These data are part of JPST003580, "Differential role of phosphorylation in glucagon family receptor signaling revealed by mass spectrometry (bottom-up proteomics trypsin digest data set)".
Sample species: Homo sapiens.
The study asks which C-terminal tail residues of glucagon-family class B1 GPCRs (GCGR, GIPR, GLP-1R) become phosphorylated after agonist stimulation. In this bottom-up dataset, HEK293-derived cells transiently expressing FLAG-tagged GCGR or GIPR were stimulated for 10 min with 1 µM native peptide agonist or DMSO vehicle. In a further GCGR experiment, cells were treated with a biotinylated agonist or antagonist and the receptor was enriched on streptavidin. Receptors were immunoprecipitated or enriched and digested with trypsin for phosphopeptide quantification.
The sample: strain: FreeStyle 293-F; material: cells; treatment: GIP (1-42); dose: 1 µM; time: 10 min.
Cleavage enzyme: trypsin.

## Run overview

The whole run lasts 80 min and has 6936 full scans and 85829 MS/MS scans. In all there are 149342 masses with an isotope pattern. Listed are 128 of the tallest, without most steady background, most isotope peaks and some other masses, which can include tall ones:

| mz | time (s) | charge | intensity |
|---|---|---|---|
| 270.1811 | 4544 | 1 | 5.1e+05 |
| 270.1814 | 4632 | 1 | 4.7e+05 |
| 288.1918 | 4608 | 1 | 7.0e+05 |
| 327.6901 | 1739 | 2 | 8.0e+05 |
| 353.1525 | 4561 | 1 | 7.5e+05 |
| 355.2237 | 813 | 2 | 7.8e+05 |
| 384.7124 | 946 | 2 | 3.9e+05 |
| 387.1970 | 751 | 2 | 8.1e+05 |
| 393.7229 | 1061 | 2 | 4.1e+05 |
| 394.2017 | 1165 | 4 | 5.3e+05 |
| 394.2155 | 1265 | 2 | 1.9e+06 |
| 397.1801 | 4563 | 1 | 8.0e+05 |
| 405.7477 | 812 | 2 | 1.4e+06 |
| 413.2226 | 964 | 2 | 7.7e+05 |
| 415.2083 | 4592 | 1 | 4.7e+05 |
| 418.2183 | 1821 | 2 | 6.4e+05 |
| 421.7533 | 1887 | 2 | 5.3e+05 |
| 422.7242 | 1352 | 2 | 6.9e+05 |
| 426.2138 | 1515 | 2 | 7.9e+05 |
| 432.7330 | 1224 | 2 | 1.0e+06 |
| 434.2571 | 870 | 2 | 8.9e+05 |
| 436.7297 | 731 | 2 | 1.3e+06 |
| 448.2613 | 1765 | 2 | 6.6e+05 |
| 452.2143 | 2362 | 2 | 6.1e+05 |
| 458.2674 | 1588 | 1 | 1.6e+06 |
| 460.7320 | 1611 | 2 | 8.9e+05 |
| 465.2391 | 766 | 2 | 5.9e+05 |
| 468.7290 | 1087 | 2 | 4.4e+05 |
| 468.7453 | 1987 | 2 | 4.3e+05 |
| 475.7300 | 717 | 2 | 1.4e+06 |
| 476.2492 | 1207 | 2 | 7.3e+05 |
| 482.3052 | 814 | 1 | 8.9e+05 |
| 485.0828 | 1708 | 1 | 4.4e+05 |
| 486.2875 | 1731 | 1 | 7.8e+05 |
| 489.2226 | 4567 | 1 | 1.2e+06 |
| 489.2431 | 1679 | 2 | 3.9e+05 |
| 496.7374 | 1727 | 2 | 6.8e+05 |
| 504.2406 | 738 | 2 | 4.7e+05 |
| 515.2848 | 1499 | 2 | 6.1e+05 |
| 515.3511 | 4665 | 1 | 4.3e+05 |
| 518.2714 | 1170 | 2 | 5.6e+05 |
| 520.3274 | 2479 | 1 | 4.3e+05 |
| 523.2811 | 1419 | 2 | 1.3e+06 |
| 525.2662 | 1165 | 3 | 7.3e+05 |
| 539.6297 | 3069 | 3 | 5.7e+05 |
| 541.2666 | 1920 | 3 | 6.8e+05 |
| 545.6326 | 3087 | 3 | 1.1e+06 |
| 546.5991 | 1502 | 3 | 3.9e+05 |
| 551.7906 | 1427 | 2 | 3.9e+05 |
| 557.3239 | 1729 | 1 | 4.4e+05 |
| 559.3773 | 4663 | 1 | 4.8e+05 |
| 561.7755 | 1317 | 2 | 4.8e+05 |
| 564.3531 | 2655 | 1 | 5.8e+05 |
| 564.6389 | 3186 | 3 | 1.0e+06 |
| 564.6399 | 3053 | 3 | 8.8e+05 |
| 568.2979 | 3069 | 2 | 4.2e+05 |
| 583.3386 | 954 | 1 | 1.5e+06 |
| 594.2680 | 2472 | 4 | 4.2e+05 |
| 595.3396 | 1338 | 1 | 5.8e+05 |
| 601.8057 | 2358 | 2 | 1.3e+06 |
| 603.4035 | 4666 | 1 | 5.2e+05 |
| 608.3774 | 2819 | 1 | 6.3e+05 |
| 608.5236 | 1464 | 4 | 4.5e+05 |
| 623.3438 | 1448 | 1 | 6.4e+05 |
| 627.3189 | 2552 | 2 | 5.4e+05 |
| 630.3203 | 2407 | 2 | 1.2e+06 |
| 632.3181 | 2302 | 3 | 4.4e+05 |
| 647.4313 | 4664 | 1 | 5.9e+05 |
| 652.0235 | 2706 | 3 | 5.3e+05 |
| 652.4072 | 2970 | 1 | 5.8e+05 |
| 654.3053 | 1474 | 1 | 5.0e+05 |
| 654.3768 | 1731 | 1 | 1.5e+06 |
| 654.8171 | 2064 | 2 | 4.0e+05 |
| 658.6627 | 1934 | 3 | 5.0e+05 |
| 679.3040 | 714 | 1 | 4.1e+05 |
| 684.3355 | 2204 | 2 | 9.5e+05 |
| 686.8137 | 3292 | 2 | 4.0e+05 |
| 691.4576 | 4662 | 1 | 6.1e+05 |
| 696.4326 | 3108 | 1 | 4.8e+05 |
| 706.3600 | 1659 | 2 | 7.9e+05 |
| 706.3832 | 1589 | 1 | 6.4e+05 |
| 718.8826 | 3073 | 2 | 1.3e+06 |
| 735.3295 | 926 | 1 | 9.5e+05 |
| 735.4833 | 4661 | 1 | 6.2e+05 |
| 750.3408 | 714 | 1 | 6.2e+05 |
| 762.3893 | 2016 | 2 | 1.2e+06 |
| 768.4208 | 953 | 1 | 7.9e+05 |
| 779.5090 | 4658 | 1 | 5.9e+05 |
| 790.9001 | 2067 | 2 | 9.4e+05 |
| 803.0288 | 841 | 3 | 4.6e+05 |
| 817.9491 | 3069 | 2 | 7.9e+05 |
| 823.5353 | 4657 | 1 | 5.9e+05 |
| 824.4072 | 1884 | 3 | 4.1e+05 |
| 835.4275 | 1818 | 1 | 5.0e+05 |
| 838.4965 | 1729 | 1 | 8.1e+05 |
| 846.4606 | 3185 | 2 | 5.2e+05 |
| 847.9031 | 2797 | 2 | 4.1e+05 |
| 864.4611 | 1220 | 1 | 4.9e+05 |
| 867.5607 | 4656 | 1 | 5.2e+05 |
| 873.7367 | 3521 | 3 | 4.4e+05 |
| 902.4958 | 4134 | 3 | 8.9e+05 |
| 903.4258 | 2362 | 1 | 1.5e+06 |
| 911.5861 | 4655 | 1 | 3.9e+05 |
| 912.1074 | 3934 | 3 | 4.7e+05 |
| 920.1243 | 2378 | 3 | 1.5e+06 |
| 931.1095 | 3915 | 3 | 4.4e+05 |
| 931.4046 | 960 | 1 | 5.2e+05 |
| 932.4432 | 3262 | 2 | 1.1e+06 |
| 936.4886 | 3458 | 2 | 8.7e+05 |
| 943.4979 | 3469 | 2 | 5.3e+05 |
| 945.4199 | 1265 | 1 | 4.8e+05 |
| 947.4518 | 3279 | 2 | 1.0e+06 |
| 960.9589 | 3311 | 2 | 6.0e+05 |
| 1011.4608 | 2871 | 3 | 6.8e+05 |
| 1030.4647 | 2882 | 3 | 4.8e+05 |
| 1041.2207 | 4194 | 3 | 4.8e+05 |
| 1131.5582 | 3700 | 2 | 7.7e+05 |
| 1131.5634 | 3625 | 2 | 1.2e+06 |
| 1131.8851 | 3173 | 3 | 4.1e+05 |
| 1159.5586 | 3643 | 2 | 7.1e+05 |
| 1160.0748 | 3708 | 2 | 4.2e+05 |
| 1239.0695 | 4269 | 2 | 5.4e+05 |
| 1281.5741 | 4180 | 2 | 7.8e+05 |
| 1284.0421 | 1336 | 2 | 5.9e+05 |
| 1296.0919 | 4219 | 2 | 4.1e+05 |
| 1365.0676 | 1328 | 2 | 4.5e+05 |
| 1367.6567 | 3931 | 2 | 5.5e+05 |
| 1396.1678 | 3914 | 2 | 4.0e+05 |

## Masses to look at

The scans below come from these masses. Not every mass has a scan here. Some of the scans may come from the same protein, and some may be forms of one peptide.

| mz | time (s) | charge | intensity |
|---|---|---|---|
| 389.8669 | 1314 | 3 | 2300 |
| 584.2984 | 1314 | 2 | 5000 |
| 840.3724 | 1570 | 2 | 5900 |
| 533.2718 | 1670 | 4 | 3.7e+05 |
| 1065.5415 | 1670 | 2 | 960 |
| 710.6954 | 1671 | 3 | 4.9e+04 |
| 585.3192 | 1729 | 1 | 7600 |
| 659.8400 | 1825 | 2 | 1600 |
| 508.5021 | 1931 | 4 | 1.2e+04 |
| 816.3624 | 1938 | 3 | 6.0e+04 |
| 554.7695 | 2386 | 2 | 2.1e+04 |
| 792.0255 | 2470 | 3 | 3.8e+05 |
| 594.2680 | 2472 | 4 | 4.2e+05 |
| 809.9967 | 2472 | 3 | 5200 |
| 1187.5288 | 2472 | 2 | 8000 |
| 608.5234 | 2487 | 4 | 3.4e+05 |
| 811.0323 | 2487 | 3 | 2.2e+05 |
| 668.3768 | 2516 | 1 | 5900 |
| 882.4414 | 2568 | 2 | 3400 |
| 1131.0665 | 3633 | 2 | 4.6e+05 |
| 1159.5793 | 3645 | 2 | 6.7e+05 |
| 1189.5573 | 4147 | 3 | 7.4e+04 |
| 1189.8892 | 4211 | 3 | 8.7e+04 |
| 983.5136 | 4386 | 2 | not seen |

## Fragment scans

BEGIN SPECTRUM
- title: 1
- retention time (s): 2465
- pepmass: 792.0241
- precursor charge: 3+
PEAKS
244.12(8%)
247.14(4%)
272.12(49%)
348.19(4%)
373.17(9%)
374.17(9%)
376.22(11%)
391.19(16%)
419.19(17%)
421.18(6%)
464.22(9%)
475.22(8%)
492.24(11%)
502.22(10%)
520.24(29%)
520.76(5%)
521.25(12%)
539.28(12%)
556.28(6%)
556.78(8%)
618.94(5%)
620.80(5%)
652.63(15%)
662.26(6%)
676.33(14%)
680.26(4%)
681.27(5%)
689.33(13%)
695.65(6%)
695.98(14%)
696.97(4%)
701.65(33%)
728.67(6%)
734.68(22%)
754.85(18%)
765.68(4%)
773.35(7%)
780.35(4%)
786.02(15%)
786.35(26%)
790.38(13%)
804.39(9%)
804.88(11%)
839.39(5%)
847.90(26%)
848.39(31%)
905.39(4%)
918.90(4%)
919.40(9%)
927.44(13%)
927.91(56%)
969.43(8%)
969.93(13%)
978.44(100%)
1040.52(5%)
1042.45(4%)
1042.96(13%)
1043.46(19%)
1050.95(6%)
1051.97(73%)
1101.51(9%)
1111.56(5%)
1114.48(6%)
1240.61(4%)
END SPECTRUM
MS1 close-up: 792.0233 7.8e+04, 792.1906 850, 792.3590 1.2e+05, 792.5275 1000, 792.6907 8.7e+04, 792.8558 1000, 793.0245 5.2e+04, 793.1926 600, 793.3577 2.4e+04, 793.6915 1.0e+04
ID: GDVFTC[+57.0215]SVMHEALHNHYTQK
Confidence in the match: near certain, 99%
Labelled peaks:
  244.12 a3
  247.14 VF internal
  272.12 b3
  376.22 y3
  391.19 a4
  419.19 b4
  464.22 y7 2+
  492.24 a5
  502.22 b5-H2O
  520.24 b5
  520.76 y8 2+
  539.28 y4
  556.28 y9 2+
  620.80 y10 2+
  662.26 b6-H2O
  676.33 y5
  680.26 b6
  689.33 y11 2+
  701.65 y17 3+
  734.68 y18 3+
  754.85 y12 2+
  773.35 y6-NH3
  786.02 precursor-H2O 3+
  786.35 precursor-NH3 3+
  790.38 y6
  804.39 y13 2+
  804.88 y13 2+ 13C
  839.39 y14-NH3 2+
  847.90 y14 2+
  848.39 y14 2+ 13C
  918.90 y15-H2O 2+
  919.40 y15-NH3 2+
  927.44 y7
  927.91 y15 2+
  969.43 y16-H2O 2+
  969.93 y16-NH3 2+
  978.44 y16 2+
  1040.52 y8
  1042.96 y17-H2O 2+
  1043.46 y17-NH3 2+
  1051.97 y17 2+
  1101.51 y18 2+
  1111.56 y9
  1114.48 b19 2+
  1240.61 y10

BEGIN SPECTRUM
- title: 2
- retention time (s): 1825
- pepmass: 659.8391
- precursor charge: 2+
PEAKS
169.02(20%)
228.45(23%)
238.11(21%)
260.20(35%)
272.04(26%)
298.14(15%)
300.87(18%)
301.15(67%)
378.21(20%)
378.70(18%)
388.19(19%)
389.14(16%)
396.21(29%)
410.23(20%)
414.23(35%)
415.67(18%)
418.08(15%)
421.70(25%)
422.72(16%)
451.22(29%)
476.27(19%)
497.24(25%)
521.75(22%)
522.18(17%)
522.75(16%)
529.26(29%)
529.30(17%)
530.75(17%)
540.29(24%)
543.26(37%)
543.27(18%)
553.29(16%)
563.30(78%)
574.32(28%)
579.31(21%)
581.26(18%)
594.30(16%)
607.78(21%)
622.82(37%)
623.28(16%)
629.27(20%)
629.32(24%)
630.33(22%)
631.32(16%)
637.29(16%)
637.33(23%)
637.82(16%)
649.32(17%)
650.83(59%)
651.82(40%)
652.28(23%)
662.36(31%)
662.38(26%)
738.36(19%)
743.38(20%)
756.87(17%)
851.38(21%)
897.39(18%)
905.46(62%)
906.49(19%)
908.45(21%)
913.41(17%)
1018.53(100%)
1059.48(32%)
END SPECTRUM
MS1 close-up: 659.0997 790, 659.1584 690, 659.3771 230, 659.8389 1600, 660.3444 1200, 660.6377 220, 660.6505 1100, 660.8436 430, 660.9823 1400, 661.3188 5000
ID: [+57.0215]-DKLDQVSSEIK
Confidence in the match: likely, 70%
Labelled peaks:
  260.20 y2
  301.15 b2
  378.70 b6 2+
  414.23 b3
  476.27 y4
  529.26 b4
  563.30 y5
  650.83 precursor-H2O 2+
  662.38 y6
  738.36 b6-H2O
  905.46 y8
  913.41 b8-NH3
  1018.53 y9
  1059.48 b9

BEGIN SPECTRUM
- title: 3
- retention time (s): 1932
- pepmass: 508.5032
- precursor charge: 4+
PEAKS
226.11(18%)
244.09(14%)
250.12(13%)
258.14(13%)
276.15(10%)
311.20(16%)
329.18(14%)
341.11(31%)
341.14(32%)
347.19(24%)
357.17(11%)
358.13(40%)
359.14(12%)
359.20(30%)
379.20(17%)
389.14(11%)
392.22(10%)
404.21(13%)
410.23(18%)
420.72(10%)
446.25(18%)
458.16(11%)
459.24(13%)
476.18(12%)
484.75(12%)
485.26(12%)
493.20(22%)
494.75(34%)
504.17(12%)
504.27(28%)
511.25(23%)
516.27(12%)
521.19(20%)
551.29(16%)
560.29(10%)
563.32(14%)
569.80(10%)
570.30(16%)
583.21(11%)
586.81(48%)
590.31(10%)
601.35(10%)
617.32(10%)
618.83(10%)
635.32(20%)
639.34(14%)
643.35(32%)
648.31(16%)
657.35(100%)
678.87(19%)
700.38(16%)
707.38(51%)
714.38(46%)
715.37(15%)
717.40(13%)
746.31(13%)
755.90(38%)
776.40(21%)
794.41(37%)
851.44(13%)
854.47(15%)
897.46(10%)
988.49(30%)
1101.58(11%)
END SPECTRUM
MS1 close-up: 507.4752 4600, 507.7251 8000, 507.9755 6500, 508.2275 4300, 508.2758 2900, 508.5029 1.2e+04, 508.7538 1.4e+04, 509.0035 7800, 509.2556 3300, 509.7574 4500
ID: DQNYPGAIAIH[+57.0215]HPNVAEK
Confidence in the match: toss-up, 60%
Alternatives: DQNYPGAIAIHH[+57.0215]PNVAEK [long shot, 10%]
Labelled peaks (first sequence):
  244.09 b2
  258.14 y2-H2O
  276.15 y2
  329.18 y6 2+
  341.11 b3-NH3
  347.19 y3
  358.13 b3
  379.20 AIH[+57.0215] internal
  410.23 PGAIA internal
  446.25 y4
  493.20 a4
  494.75 y8 2+
  504.17 b4-NH3
  504.27 y14 3+
  511.25 PNVAE internal
  516.27 AIH[+57.0215]H internal
  521.19 b4
  551.29 y9 2+
  560.29 y5
  586.81 y10 2+
  639.34 y17 3+
  643.35 y11 2+
  657.35 y6
  678.87 y12 2+
  707.38 y13 2+
  746.31 b7
  755.90 y14 2+
  776.40 y7-H2O
  794.41 y7
  988.49 y8
  1101.58 y9

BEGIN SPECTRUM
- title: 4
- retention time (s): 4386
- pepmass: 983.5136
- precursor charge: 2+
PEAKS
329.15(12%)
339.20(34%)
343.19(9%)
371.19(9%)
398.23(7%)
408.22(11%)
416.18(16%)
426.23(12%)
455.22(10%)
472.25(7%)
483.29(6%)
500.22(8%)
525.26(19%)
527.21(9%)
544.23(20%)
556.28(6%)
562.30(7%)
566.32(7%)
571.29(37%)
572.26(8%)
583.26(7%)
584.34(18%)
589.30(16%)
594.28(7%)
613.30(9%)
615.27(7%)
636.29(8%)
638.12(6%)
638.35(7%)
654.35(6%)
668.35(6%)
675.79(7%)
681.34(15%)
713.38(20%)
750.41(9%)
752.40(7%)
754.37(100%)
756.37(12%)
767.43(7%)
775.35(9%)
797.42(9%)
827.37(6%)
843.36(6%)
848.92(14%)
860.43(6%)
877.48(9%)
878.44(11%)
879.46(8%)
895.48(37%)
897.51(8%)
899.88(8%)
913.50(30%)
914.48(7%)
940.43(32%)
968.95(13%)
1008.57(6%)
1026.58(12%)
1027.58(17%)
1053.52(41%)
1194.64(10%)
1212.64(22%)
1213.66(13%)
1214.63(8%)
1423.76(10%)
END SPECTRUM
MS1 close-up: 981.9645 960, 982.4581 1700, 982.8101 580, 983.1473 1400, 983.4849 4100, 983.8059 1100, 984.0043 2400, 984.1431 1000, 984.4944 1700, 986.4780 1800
ID: TIQQLETVLGEPLQSYF
Confidence in the match: very likely, 90%
Labelled peaks:
  329.15 y2
  343.19 b3
  416.18 y3
  527.21 y4-NH3
  544.23 y4
  566.32 b5-H2O
  584.34 b5
  589.30 PLQSY internal
  713.38 b6
  754.37 y6
  797.42 b7-NH3
  895.48 b8-H2O
  913.50 b8
  940.43 y8
  1008.57 b9-H2O
  1026.58 b9
  1053.52 y9
  1194.64 b11-H2O
  1212.64 b11

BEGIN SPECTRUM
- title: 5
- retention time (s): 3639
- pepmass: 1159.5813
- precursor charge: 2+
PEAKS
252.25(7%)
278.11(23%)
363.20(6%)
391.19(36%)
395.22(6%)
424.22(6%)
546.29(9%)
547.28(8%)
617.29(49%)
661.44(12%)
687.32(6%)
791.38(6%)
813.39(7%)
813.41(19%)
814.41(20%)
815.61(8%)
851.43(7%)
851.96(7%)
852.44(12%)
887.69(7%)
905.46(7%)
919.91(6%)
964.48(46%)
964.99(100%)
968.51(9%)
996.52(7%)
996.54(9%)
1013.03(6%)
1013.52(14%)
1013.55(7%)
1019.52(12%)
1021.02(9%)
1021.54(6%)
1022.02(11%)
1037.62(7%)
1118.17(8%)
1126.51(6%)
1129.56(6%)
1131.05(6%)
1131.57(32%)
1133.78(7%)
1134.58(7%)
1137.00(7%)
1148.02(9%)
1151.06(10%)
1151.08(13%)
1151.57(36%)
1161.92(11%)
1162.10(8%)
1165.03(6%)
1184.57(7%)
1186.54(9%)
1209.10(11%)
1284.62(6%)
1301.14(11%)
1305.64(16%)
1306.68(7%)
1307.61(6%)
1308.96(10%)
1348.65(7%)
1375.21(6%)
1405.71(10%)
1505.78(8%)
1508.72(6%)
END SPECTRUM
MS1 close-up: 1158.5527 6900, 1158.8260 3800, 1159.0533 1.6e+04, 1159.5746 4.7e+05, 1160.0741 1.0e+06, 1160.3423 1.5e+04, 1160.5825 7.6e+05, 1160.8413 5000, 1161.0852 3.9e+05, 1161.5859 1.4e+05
ID: [+57.0215]-GYLPEPVTVTWNSGTLTNGVR
Confidence in the match: toss-up, 40%
Labelled peaks:
  278.11 b2
  363.20 a3
  391.19 b3
  546.29 y5
  617.29 b5
  813.41 b7
  851.43 y16 2+
  964.48 y18 2+
  964.99 y18 2+ 13C
  1013.52 b9
  1021.02 y19 2+
  1151.08 precursor-NH3 2+
  1305.64 y12
  1505.78 y14

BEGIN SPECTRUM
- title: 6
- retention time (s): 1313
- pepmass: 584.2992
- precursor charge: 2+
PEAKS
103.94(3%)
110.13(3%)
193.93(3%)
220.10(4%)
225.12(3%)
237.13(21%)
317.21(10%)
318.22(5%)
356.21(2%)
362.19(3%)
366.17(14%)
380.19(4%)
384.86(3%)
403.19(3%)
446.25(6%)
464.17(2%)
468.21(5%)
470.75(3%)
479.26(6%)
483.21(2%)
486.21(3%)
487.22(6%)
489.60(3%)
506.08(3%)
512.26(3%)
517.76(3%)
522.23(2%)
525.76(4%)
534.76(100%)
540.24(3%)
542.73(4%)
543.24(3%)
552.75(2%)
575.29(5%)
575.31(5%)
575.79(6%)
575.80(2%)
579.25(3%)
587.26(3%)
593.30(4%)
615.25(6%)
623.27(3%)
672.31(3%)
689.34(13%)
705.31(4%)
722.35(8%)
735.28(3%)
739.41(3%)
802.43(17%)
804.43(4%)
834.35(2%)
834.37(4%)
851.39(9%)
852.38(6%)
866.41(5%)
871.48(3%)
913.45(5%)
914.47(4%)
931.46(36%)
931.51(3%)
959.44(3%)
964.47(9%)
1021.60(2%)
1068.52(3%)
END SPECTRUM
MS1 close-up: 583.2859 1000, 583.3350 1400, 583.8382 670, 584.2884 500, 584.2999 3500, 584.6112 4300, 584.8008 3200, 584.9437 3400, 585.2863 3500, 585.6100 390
ID: VHELNEEIGK
Confidence in the match: near certain, 99%
Labelled peaks:
  237.13 b2
  317.21 y3
  366.17 b3
  380.19 HEL internal
  446.25 y4
  479.26 b4
  486.21 ELNE internal
  525.76 y9-H2O 2+
  534.76 y9 2+
  575.29 b5-H2O
  575.31 y5
  575.79 precursor-NH3 2+
  593.30 b5
  672.31 y6-NH3
  689.34 y6
  705.31 b6-NH3
  722.35 b6
  802.43 y7
  834.35 b7-NH3
  851.39 b7
  913.45 y8-H2O
  931.46 y8
  964.47 b8
  1068.52 y9

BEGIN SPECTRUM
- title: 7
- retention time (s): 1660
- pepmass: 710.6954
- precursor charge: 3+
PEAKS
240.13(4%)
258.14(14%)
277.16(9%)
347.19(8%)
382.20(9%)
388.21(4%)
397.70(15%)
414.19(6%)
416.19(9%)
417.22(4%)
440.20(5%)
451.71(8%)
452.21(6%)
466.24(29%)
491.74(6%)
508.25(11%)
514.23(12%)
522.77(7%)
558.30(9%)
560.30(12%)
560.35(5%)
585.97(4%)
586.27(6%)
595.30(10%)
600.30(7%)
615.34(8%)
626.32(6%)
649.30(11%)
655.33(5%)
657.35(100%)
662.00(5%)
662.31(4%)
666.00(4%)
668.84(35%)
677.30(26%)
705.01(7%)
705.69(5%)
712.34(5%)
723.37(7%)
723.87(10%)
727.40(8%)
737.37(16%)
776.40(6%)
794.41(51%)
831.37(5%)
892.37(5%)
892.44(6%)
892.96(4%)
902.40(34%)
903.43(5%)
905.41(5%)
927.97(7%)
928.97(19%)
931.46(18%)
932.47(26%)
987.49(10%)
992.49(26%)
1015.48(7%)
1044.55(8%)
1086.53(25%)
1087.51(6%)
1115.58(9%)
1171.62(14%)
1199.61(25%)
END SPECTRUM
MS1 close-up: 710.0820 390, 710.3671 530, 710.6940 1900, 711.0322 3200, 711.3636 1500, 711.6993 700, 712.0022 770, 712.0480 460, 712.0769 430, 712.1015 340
ID: RDQNYPGAIAIHHPNVAEK
Confidence in the match: near certain, 99%
Labelled peaks:
  258.14 y2-H2O
  347.19 y3
  382.20 PNVA internal
  397.70 y7 2+
  414.19 NVAE internal
  416.19 b7 2+
  451.71 b8 2+
  466.24 y8 2+
  508.25 b9 2+
  514.23 b4
  522.77 y9 2+
  558.30 y10 2+
  560.30 y5
  600.30 b11 2+
  649.30 a5
  657.35 y6
  668.84 b12 2+
  677.30 b5
  705.01 precursor-NH3 3+
  727.40 y14 2+
  737.37 b13 2+
  776.40 y7-H2O
  794.41 y7
  831.37 b7
  892.44 b16 2+
  902.40 b8
  927.97 b17 2+
  931.46 y8
  987.49 y18 2+
  992.49 b18 2+
  1015.48 b9
  1044.55 y9
  1086.53 b10
  1115.58 y10
  1171.62 a11
  1199.61 b11

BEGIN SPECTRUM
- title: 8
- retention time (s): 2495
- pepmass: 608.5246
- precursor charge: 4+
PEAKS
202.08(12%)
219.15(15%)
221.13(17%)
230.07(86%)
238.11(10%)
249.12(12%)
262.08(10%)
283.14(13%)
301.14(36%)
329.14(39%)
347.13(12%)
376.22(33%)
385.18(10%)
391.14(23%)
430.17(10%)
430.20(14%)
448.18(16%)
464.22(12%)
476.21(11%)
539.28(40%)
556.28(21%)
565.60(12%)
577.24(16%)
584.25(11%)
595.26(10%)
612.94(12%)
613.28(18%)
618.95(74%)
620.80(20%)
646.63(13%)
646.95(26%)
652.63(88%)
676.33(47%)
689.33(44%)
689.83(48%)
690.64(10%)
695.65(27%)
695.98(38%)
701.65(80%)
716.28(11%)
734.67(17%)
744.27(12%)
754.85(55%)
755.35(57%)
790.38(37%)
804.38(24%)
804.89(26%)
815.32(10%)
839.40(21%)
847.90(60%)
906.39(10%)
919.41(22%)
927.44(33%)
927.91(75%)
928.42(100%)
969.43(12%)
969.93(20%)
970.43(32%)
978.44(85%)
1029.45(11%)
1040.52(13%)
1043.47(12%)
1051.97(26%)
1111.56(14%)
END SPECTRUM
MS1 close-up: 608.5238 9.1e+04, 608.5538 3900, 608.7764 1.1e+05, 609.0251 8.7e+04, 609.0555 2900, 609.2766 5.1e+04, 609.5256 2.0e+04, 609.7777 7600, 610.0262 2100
Compared with scan 1, the neutral mass is about 57.02 Da heavier. Recurring here: that scan's y12 2+, y13 2+, y14 2+, y15 2+, y16 2+, y17 2+, y17 3+ and y18 3+. Moved by the same mass: that scan's b3 to 329.14, b4 to 476.21.
ID: [+57.0215]-GDVFTC[+57.0215]SVMHEALHNHYTQK
Confidence in the match: toss-up, 50%
Alternatives: GD[+57.0215]VFTC[+57.0215]SVMHEALHNHYTQK [long shot, 25%]
Labelled peaks (first sequence):
  202.08 a2
  221.13 FT-CO internal
  230.07 b2
  249.12 FT internal
  262.08 TC[+57.0215] internal
  301.14 a3
  329.14 b3
  347.13 C[+57.0215]SV internal
  376.22 y3
  448.18 TC[+57.0215]SV internal
  464.22 y7 2+
  476.21 b4
  539.28 y4
  556.28 y9 2+
  565.60 y14 3+
  618.95 y15 3+
  620.80 y10 2+
  652.63 y16 3+
  676.33 y5
  689.33 y11 2+
  689.83 y11 2+ 13C
  701.65 y17 3+
  734.67 y18 3+
  754.85 y12 2+
  755.35 y12 2+ 13C
  790.38 y6
  804.38 y13 2+
  804.89 y13 2+ 13C
  847.90 y14 2+
  919.41 y15-NH3 2+
  927.44 y7
  927.91 y15 2+
  928.42 y15 2+ 13C
  969.43 y16-H2O 2+
  969.93 y16-NH3 2+
  970.43 y16-NH3 2+ 13C
  978.44 y16 2+
  1040.52 y8
  1043.47 y17-NH3 2+
  1051.97 y17 2+
  1111.56 y9

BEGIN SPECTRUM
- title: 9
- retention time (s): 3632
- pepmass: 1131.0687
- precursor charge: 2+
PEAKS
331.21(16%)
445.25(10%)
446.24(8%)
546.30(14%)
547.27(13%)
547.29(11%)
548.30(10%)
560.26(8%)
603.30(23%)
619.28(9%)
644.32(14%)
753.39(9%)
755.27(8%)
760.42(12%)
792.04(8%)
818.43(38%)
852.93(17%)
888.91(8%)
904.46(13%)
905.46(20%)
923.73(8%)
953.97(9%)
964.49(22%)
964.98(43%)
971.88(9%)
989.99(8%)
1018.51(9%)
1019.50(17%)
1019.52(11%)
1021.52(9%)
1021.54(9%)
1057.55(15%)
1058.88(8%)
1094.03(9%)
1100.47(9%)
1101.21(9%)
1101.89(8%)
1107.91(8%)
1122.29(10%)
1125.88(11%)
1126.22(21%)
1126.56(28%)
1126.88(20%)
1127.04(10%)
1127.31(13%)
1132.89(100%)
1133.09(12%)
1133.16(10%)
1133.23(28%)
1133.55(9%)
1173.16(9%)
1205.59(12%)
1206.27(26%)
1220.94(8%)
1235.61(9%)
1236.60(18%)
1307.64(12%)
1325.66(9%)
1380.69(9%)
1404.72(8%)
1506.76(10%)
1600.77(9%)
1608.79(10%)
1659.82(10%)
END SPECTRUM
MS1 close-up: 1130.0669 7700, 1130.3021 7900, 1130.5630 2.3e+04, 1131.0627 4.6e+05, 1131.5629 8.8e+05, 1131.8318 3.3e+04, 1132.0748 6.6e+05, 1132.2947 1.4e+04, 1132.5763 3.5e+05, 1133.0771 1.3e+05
ID: GYLPEPVTVTWNSGTLTNGVR
Confidence in the match: very likely, 90%
Labelled peaks:
  331.21 y3
  445.25 y4
  546.30 y5
  560.26 b5
  644.32 y12-H2O 2+
  753.39 y14 2+
  760.42 y7
  904.46 y9
  964.49 y18 2+
  1018.51 y10
  1057.55 b10
  1094.03 y20-NH3 2+
  1404.72 y13

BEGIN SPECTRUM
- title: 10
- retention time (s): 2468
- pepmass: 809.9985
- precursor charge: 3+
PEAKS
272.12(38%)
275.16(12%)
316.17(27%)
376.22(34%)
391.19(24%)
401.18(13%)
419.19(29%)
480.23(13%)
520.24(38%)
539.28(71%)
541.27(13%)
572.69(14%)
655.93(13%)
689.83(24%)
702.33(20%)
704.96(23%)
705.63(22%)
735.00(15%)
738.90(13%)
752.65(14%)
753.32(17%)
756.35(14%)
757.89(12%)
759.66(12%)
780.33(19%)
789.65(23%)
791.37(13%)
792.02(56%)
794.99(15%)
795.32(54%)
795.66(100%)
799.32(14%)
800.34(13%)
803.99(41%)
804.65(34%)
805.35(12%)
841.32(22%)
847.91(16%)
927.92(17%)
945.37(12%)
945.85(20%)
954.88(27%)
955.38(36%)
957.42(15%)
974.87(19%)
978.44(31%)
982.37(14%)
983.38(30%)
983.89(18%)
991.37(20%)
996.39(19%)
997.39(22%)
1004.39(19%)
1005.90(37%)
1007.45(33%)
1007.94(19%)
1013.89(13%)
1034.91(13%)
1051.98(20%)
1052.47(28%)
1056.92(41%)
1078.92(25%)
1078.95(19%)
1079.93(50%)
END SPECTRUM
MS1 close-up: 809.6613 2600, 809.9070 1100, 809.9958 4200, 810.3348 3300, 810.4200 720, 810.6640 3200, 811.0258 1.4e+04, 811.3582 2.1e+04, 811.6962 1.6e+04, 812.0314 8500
ID: unidentified

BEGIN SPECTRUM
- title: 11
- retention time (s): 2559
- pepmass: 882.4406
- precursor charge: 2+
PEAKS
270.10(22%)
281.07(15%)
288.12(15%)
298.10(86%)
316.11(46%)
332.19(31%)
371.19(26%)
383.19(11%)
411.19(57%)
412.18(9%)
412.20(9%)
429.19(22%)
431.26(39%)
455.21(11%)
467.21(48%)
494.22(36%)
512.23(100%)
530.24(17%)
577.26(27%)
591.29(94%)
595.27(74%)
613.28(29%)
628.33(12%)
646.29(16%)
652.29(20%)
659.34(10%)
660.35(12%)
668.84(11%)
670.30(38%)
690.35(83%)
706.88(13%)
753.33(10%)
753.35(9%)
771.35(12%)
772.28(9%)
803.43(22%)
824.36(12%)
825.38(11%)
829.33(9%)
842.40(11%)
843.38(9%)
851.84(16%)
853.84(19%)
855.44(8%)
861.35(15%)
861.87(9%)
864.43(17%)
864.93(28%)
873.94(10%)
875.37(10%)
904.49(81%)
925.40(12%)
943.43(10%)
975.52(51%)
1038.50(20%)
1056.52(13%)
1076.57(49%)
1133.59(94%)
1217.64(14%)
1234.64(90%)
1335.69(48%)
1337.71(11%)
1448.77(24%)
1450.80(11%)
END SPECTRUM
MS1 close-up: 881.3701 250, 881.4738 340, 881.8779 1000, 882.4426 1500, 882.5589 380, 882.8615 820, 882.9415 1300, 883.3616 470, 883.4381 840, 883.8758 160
ID: [+57.0215]-EELTTGTATIVC[+57.0215]VANK
Confidence in the match: toss-up, 40%
Alternatives: EE[+57.0215]LTTGTATIVC[+57.0215]VANK [long shot, 15%]; E[+57.0215]ELTTGTATIVC[+57.0215]VANK [long shot, 15%]
Labelled peaks (first sequence):
  288.12 a2
  298.10 b2-H2O
  316.11 b2
  332.19 y3
  411.19 b3-H2O
  429.19 b3
  431.26 y4
  512.23 b4-H2O
  530.24 b4
  591.29 y5
  613.28 b5-H2O
  659.34 y13-H2O 2+
  670.30 b6-H2O
  690.35 y6
  771.35 b7-H2O
  803.43 y7
  873.94 precursor-NH3 2+
  904.49 y8
  943.43 b9-H2O
  975.52 y9
  1056.52 b10-H2O
  1076.57 y10
  1133.59 y11
  1234.64 y12
  1335.69 y13
  1448.77 y14

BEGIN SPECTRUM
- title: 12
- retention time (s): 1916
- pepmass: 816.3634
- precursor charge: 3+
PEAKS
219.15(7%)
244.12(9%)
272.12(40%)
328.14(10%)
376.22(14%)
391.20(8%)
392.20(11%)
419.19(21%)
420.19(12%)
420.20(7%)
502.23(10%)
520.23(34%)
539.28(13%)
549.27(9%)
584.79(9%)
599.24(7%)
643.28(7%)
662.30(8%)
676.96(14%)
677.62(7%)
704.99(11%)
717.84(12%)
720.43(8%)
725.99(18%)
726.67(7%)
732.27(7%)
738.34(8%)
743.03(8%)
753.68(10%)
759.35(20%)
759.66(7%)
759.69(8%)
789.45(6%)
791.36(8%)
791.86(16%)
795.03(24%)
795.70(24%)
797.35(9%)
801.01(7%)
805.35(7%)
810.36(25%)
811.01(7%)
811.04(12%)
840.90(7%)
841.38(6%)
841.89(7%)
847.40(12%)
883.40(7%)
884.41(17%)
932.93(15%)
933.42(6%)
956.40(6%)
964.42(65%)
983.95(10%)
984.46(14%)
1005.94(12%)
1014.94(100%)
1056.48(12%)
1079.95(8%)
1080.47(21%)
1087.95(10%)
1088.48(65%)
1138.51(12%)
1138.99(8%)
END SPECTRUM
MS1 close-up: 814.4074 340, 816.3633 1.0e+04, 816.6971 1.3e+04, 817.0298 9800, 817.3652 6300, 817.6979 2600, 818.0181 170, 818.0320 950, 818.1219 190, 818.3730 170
Relative to scan 1, the neutral mass is about 73.02 Da heavier. The peaks in common include that scan's b3, b4, b5, y3 and y4. Moved by the same mass, divided by the ion's charge: that scan's y12 2+ to 791.36, y13 2+ to 840.90, y14 2+ to 884.41, y15 2+ to 964.42, y16 2+ to 1014.94.
ID: GDVFTC[+57.0215]SVM[+15.9949]HEALHNH[+57.0215]YTQK
Confidence in the match: likely, 70%
Labelled peaks:
  244.12 a3
  272.12 b3
  376.22 y3
  391.20 a4
  419.19 b4
  502.23 b5-H2O
  520.23 b5
  539.28 y4
  549.27 y8 2+
  584.79 y9 2+
  717.84 y11 2+
  725.99 y17 3+
  791.36 y12 2+
  795.03 precursor-CH4SO 3+
  797.35 y19 3+
  810.36 precursor-H2O 3+
  840.90 y13 2+
  847.40 y6
  884.41 y14 2+
  964.42 y15 2+
  984.46 y7
  1005.94 y16-H2O 2+
  1014.94 y16 2+
  1056.48 y17-CH4SO 2+
  1079.95 y17-NH3 2+
  1088.48 y17 2+

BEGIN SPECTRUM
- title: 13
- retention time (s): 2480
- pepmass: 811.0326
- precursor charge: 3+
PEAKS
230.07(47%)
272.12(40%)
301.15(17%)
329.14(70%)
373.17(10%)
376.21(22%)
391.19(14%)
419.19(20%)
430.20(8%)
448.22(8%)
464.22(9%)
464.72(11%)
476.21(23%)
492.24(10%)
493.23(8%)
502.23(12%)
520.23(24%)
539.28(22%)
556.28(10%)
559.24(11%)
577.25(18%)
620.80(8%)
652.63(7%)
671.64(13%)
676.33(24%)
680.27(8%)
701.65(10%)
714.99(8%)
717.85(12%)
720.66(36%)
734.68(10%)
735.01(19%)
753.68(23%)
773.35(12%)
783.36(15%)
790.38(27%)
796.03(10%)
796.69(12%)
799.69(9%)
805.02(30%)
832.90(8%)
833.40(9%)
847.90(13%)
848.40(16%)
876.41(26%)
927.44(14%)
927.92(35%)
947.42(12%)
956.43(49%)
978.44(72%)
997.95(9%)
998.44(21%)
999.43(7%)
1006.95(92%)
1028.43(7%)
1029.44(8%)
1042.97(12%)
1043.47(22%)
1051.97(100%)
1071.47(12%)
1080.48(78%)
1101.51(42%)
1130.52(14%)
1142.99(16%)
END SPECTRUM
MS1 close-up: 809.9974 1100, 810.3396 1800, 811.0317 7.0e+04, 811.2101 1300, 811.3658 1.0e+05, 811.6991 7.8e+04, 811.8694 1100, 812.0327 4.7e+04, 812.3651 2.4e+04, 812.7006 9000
Compared with scan 1, the neutral mass is about 57.03 Da heavier. Recurring here: that scan's y3, y4, y5, y6, y7, y7 2+, y9 2+ and y10 2+. Shifted by that mass, divided by the ion's charge: scan 1's b19 2+ to 1142.99, y11 2+ to 717.85, y12 2+ to 783.36, y13 2+ to 832.90, y14 2+ to 876.41.
ID: GDVFTC[+57.0215]SVMH[+57.0215]EALHNHYTQK
Confidence in the match: toss-up, 60%
Alternatives: [+57.0215]-GDVFTC[+57.0215]SVMHEALHNHYTQK [long shot, 10%]
Labelled peaks (first sequence):
  272.12 b3
  376.21 y3
  391.19 a4
  419.19 b4
  464.22 y7 2+
  464.72 y7 2+ 13C
  492.24 a5
  502.23 b5-H2O
  520.23 b5
  539.28 y4
  556.28 y9 2+
  620.80 y10 2+
  676.33 y5
  680.27 b6
  717.85 y11 2+
  720.66 y17 3+
  753.68 y18 3+
  773.35 y6-NH3
  783.36 y12 2+
  790.38 y6
  805.02 precursor-H2O 3+
  832.90 y13 2+
  833.40 y13 2+ 13C
  876.41 y14 2+
  927.44 y7
  947.42 y15-H2O 2+
  956.43 y15 2+
  997.95 y16-H2O 2+
  998.44 y16-NH3 2+
  1006.95 y16 2+
  1028.43 b17 2+
  1071.47 y17-H2O 2+
  1080.48 y17 2+
  1142.99 b19 2+

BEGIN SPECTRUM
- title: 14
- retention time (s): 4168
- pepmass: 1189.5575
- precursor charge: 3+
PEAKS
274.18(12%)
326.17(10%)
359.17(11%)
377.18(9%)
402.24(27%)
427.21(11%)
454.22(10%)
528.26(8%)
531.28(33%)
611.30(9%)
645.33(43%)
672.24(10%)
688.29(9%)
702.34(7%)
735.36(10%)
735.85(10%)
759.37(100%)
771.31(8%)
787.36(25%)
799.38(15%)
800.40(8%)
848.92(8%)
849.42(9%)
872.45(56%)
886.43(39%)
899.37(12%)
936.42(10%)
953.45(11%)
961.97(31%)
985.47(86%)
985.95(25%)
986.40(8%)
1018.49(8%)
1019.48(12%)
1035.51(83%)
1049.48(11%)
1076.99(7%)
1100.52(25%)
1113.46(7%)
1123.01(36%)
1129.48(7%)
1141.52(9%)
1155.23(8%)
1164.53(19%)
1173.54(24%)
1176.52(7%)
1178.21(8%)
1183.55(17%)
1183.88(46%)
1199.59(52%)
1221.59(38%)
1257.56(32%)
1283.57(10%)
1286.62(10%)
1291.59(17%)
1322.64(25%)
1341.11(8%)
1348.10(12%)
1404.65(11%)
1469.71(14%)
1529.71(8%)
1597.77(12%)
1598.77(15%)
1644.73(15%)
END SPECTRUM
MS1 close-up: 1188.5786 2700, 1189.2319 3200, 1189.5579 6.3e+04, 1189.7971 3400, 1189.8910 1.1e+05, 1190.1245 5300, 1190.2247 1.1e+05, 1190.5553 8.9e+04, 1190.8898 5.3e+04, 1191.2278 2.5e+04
ID: TPEVTC[+57.0215]VVVDVSQDDPEVQFTWYINNEQVR
Confidence in the match: near certain, 99%
Labelled peaks:
  274.18 y2
  326.17 PEV internal
  359.17 QFT-H2O internal
  377.18 QFT internal
  402.24 y3
  427.21 b4
  454.22 PEVQ internal
  528.26 b5
  531.28 y4
  611.30 y9 2+
  645.33 y5
  688.29 b6
  702.34 PEVQFT internal
  735.36 y11 2+
  759.37 y6
  787.36 b7
  799.38 y12 2+
  848.92 y13 2+
  849.42 y13 2+ 13C
  872.45 y7
  886.43 b8
  953.45 y15-NH3 2+
  961.97 y15 2+
  1018.49 y8-NH3
  1019.48 y16 2+
  1035.51 y8
  1076.99 y17 2+
  1100.52 b10
  1183.55 precursor-H2O 3+
  1183.88 precursor-NH3 3+
  1199.59 b11
  1221.59 y9
  1286.62 b12
  1291.59 y21 2+
  1322.64 y10
  1341.11 y22 2+
  1469.71 y11
  1529.71 b14
  1597.77 y12
  1598.77 y12 13C
  1644.73 b15

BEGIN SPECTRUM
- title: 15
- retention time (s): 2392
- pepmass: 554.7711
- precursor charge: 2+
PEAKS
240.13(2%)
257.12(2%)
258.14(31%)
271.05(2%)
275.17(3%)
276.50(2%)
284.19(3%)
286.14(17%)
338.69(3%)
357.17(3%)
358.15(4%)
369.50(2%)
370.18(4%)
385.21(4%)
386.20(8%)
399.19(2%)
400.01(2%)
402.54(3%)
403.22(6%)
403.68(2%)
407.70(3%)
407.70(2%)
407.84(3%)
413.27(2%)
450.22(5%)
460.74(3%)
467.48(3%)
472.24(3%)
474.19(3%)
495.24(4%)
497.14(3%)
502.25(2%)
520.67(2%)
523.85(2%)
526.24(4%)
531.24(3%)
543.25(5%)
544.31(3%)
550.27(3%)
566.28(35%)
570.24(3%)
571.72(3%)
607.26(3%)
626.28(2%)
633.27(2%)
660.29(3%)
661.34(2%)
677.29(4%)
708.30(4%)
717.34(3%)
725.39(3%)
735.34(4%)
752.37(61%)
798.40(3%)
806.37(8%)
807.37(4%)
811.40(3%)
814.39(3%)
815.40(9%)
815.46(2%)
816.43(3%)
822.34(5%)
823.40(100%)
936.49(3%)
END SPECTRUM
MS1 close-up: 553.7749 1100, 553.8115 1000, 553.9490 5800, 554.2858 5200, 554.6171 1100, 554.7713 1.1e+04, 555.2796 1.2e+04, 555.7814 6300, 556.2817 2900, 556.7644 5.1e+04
ID: unknown

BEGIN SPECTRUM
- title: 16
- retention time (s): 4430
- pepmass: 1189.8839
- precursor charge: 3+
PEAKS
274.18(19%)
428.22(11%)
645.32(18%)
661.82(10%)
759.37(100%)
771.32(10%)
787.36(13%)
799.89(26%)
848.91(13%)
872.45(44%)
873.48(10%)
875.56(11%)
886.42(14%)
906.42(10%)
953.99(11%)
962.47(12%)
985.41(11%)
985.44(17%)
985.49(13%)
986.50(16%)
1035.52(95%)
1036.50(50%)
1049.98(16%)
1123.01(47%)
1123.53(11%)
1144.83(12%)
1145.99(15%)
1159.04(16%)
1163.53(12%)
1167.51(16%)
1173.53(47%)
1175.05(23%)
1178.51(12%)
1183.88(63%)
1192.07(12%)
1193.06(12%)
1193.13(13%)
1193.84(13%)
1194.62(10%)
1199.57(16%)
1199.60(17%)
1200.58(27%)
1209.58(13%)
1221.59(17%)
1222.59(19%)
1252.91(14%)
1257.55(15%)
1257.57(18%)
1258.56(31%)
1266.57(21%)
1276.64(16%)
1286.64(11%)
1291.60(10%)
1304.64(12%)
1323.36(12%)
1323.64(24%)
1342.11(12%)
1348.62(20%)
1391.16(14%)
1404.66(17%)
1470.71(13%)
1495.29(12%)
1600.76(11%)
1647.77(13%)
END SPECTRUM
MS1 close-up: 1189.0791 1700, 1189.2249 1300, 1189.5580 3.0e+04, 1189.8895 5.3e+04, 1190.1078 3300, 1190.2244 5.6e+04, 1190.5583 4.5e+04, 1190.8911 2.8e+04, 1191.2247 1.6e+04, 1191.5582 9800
ID: no confident match

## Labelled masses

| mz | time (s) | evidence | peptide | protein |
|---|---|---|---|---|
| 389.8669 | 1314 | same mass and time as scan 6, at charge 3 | VHELNEEIGK | LUC7L2 (or a close relative) |
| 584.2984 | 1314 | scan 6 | VHELNEEIGK | LUC7L2 (or a close relative) |
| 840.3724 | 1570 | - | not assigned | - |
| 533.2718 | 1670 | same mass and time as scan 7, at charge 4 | RDQNYPGAIAIHHPNVAEK | Protease 1 (P15636) of Achromobacter lyticus, a contaminant |
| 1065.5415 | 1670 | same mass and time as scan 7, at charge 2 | RDQNYPGAIAIHHPNVAEK | Protease 1 (P15636) of Achromobacter lyticus, a contaminant |
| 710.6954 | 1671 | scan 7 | RDQNYPGAIAIHHPNVAEK | Protease 1 (P15636) of Achromobacter lyticus, a contaminant |
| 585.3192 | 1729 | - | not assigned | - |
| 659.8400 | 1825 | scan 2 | [+57.0215]-DKLDQVSSEIK (uncertain) | HSD17B12, if the peptide is right |
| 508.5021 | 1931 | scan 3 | DQNYPGAIAIH[+57.0215]HPNVAEK (uncertain) | Protease 1 (P15636) of Achromobacter lyticus, a contaminant, if the peptide is right |
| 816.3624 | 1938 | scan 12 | GDVFTC[+57.0215]SVM[+15.9949]HEALHNH[+57.0215]YTQK (uncertain) | - |
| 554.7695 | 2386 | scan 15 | not assigned | - |
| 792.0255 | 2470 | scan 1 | GDVFTC[+57.0215]SVMHEALHNHYTQK | - |
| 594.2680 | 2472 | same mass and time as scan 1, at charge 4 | GDVFTC[+57.0215]SVMHEALHNHYTQK | - |
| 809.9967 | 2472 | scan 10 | not assigned | - |
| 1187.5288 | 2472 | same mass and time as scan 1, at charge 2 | GDVFTC[+57.0215]SVMHEALHNHYTQK | - |
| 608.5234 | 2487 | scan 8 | [+57.0215]-GDVFTC[+57.0215]SVMHEALHNHYTQK (uncertain) | - |
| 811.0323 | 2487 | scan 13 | GDVFTC[+57.0215]SVMH[+57.0215]EALHNHYTQK (uncertain) | - |
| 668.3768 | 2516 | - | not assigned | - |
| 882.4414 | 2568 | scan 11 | [+57.0215]-EELTTGTATIVC[+57.0215]VANK (only a guess) | - |
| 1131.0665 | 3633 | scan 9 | GYLPEPVTVTWNSGTLTNGVR | - |
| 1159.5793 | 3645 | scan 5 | [+57.0215]-GYLPEPVTVTWNSGTLTNGVR (only a guess) | - |
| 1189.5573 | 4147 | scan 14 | TPEVTC[+57.0215]VVVDVSQDDPEVQFTWYINNEQVR | - |
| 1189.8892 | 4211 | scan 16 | not assigned | - |
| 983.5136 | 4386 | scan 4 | TIQQLETVLGEPLQSYF | HEATR1 |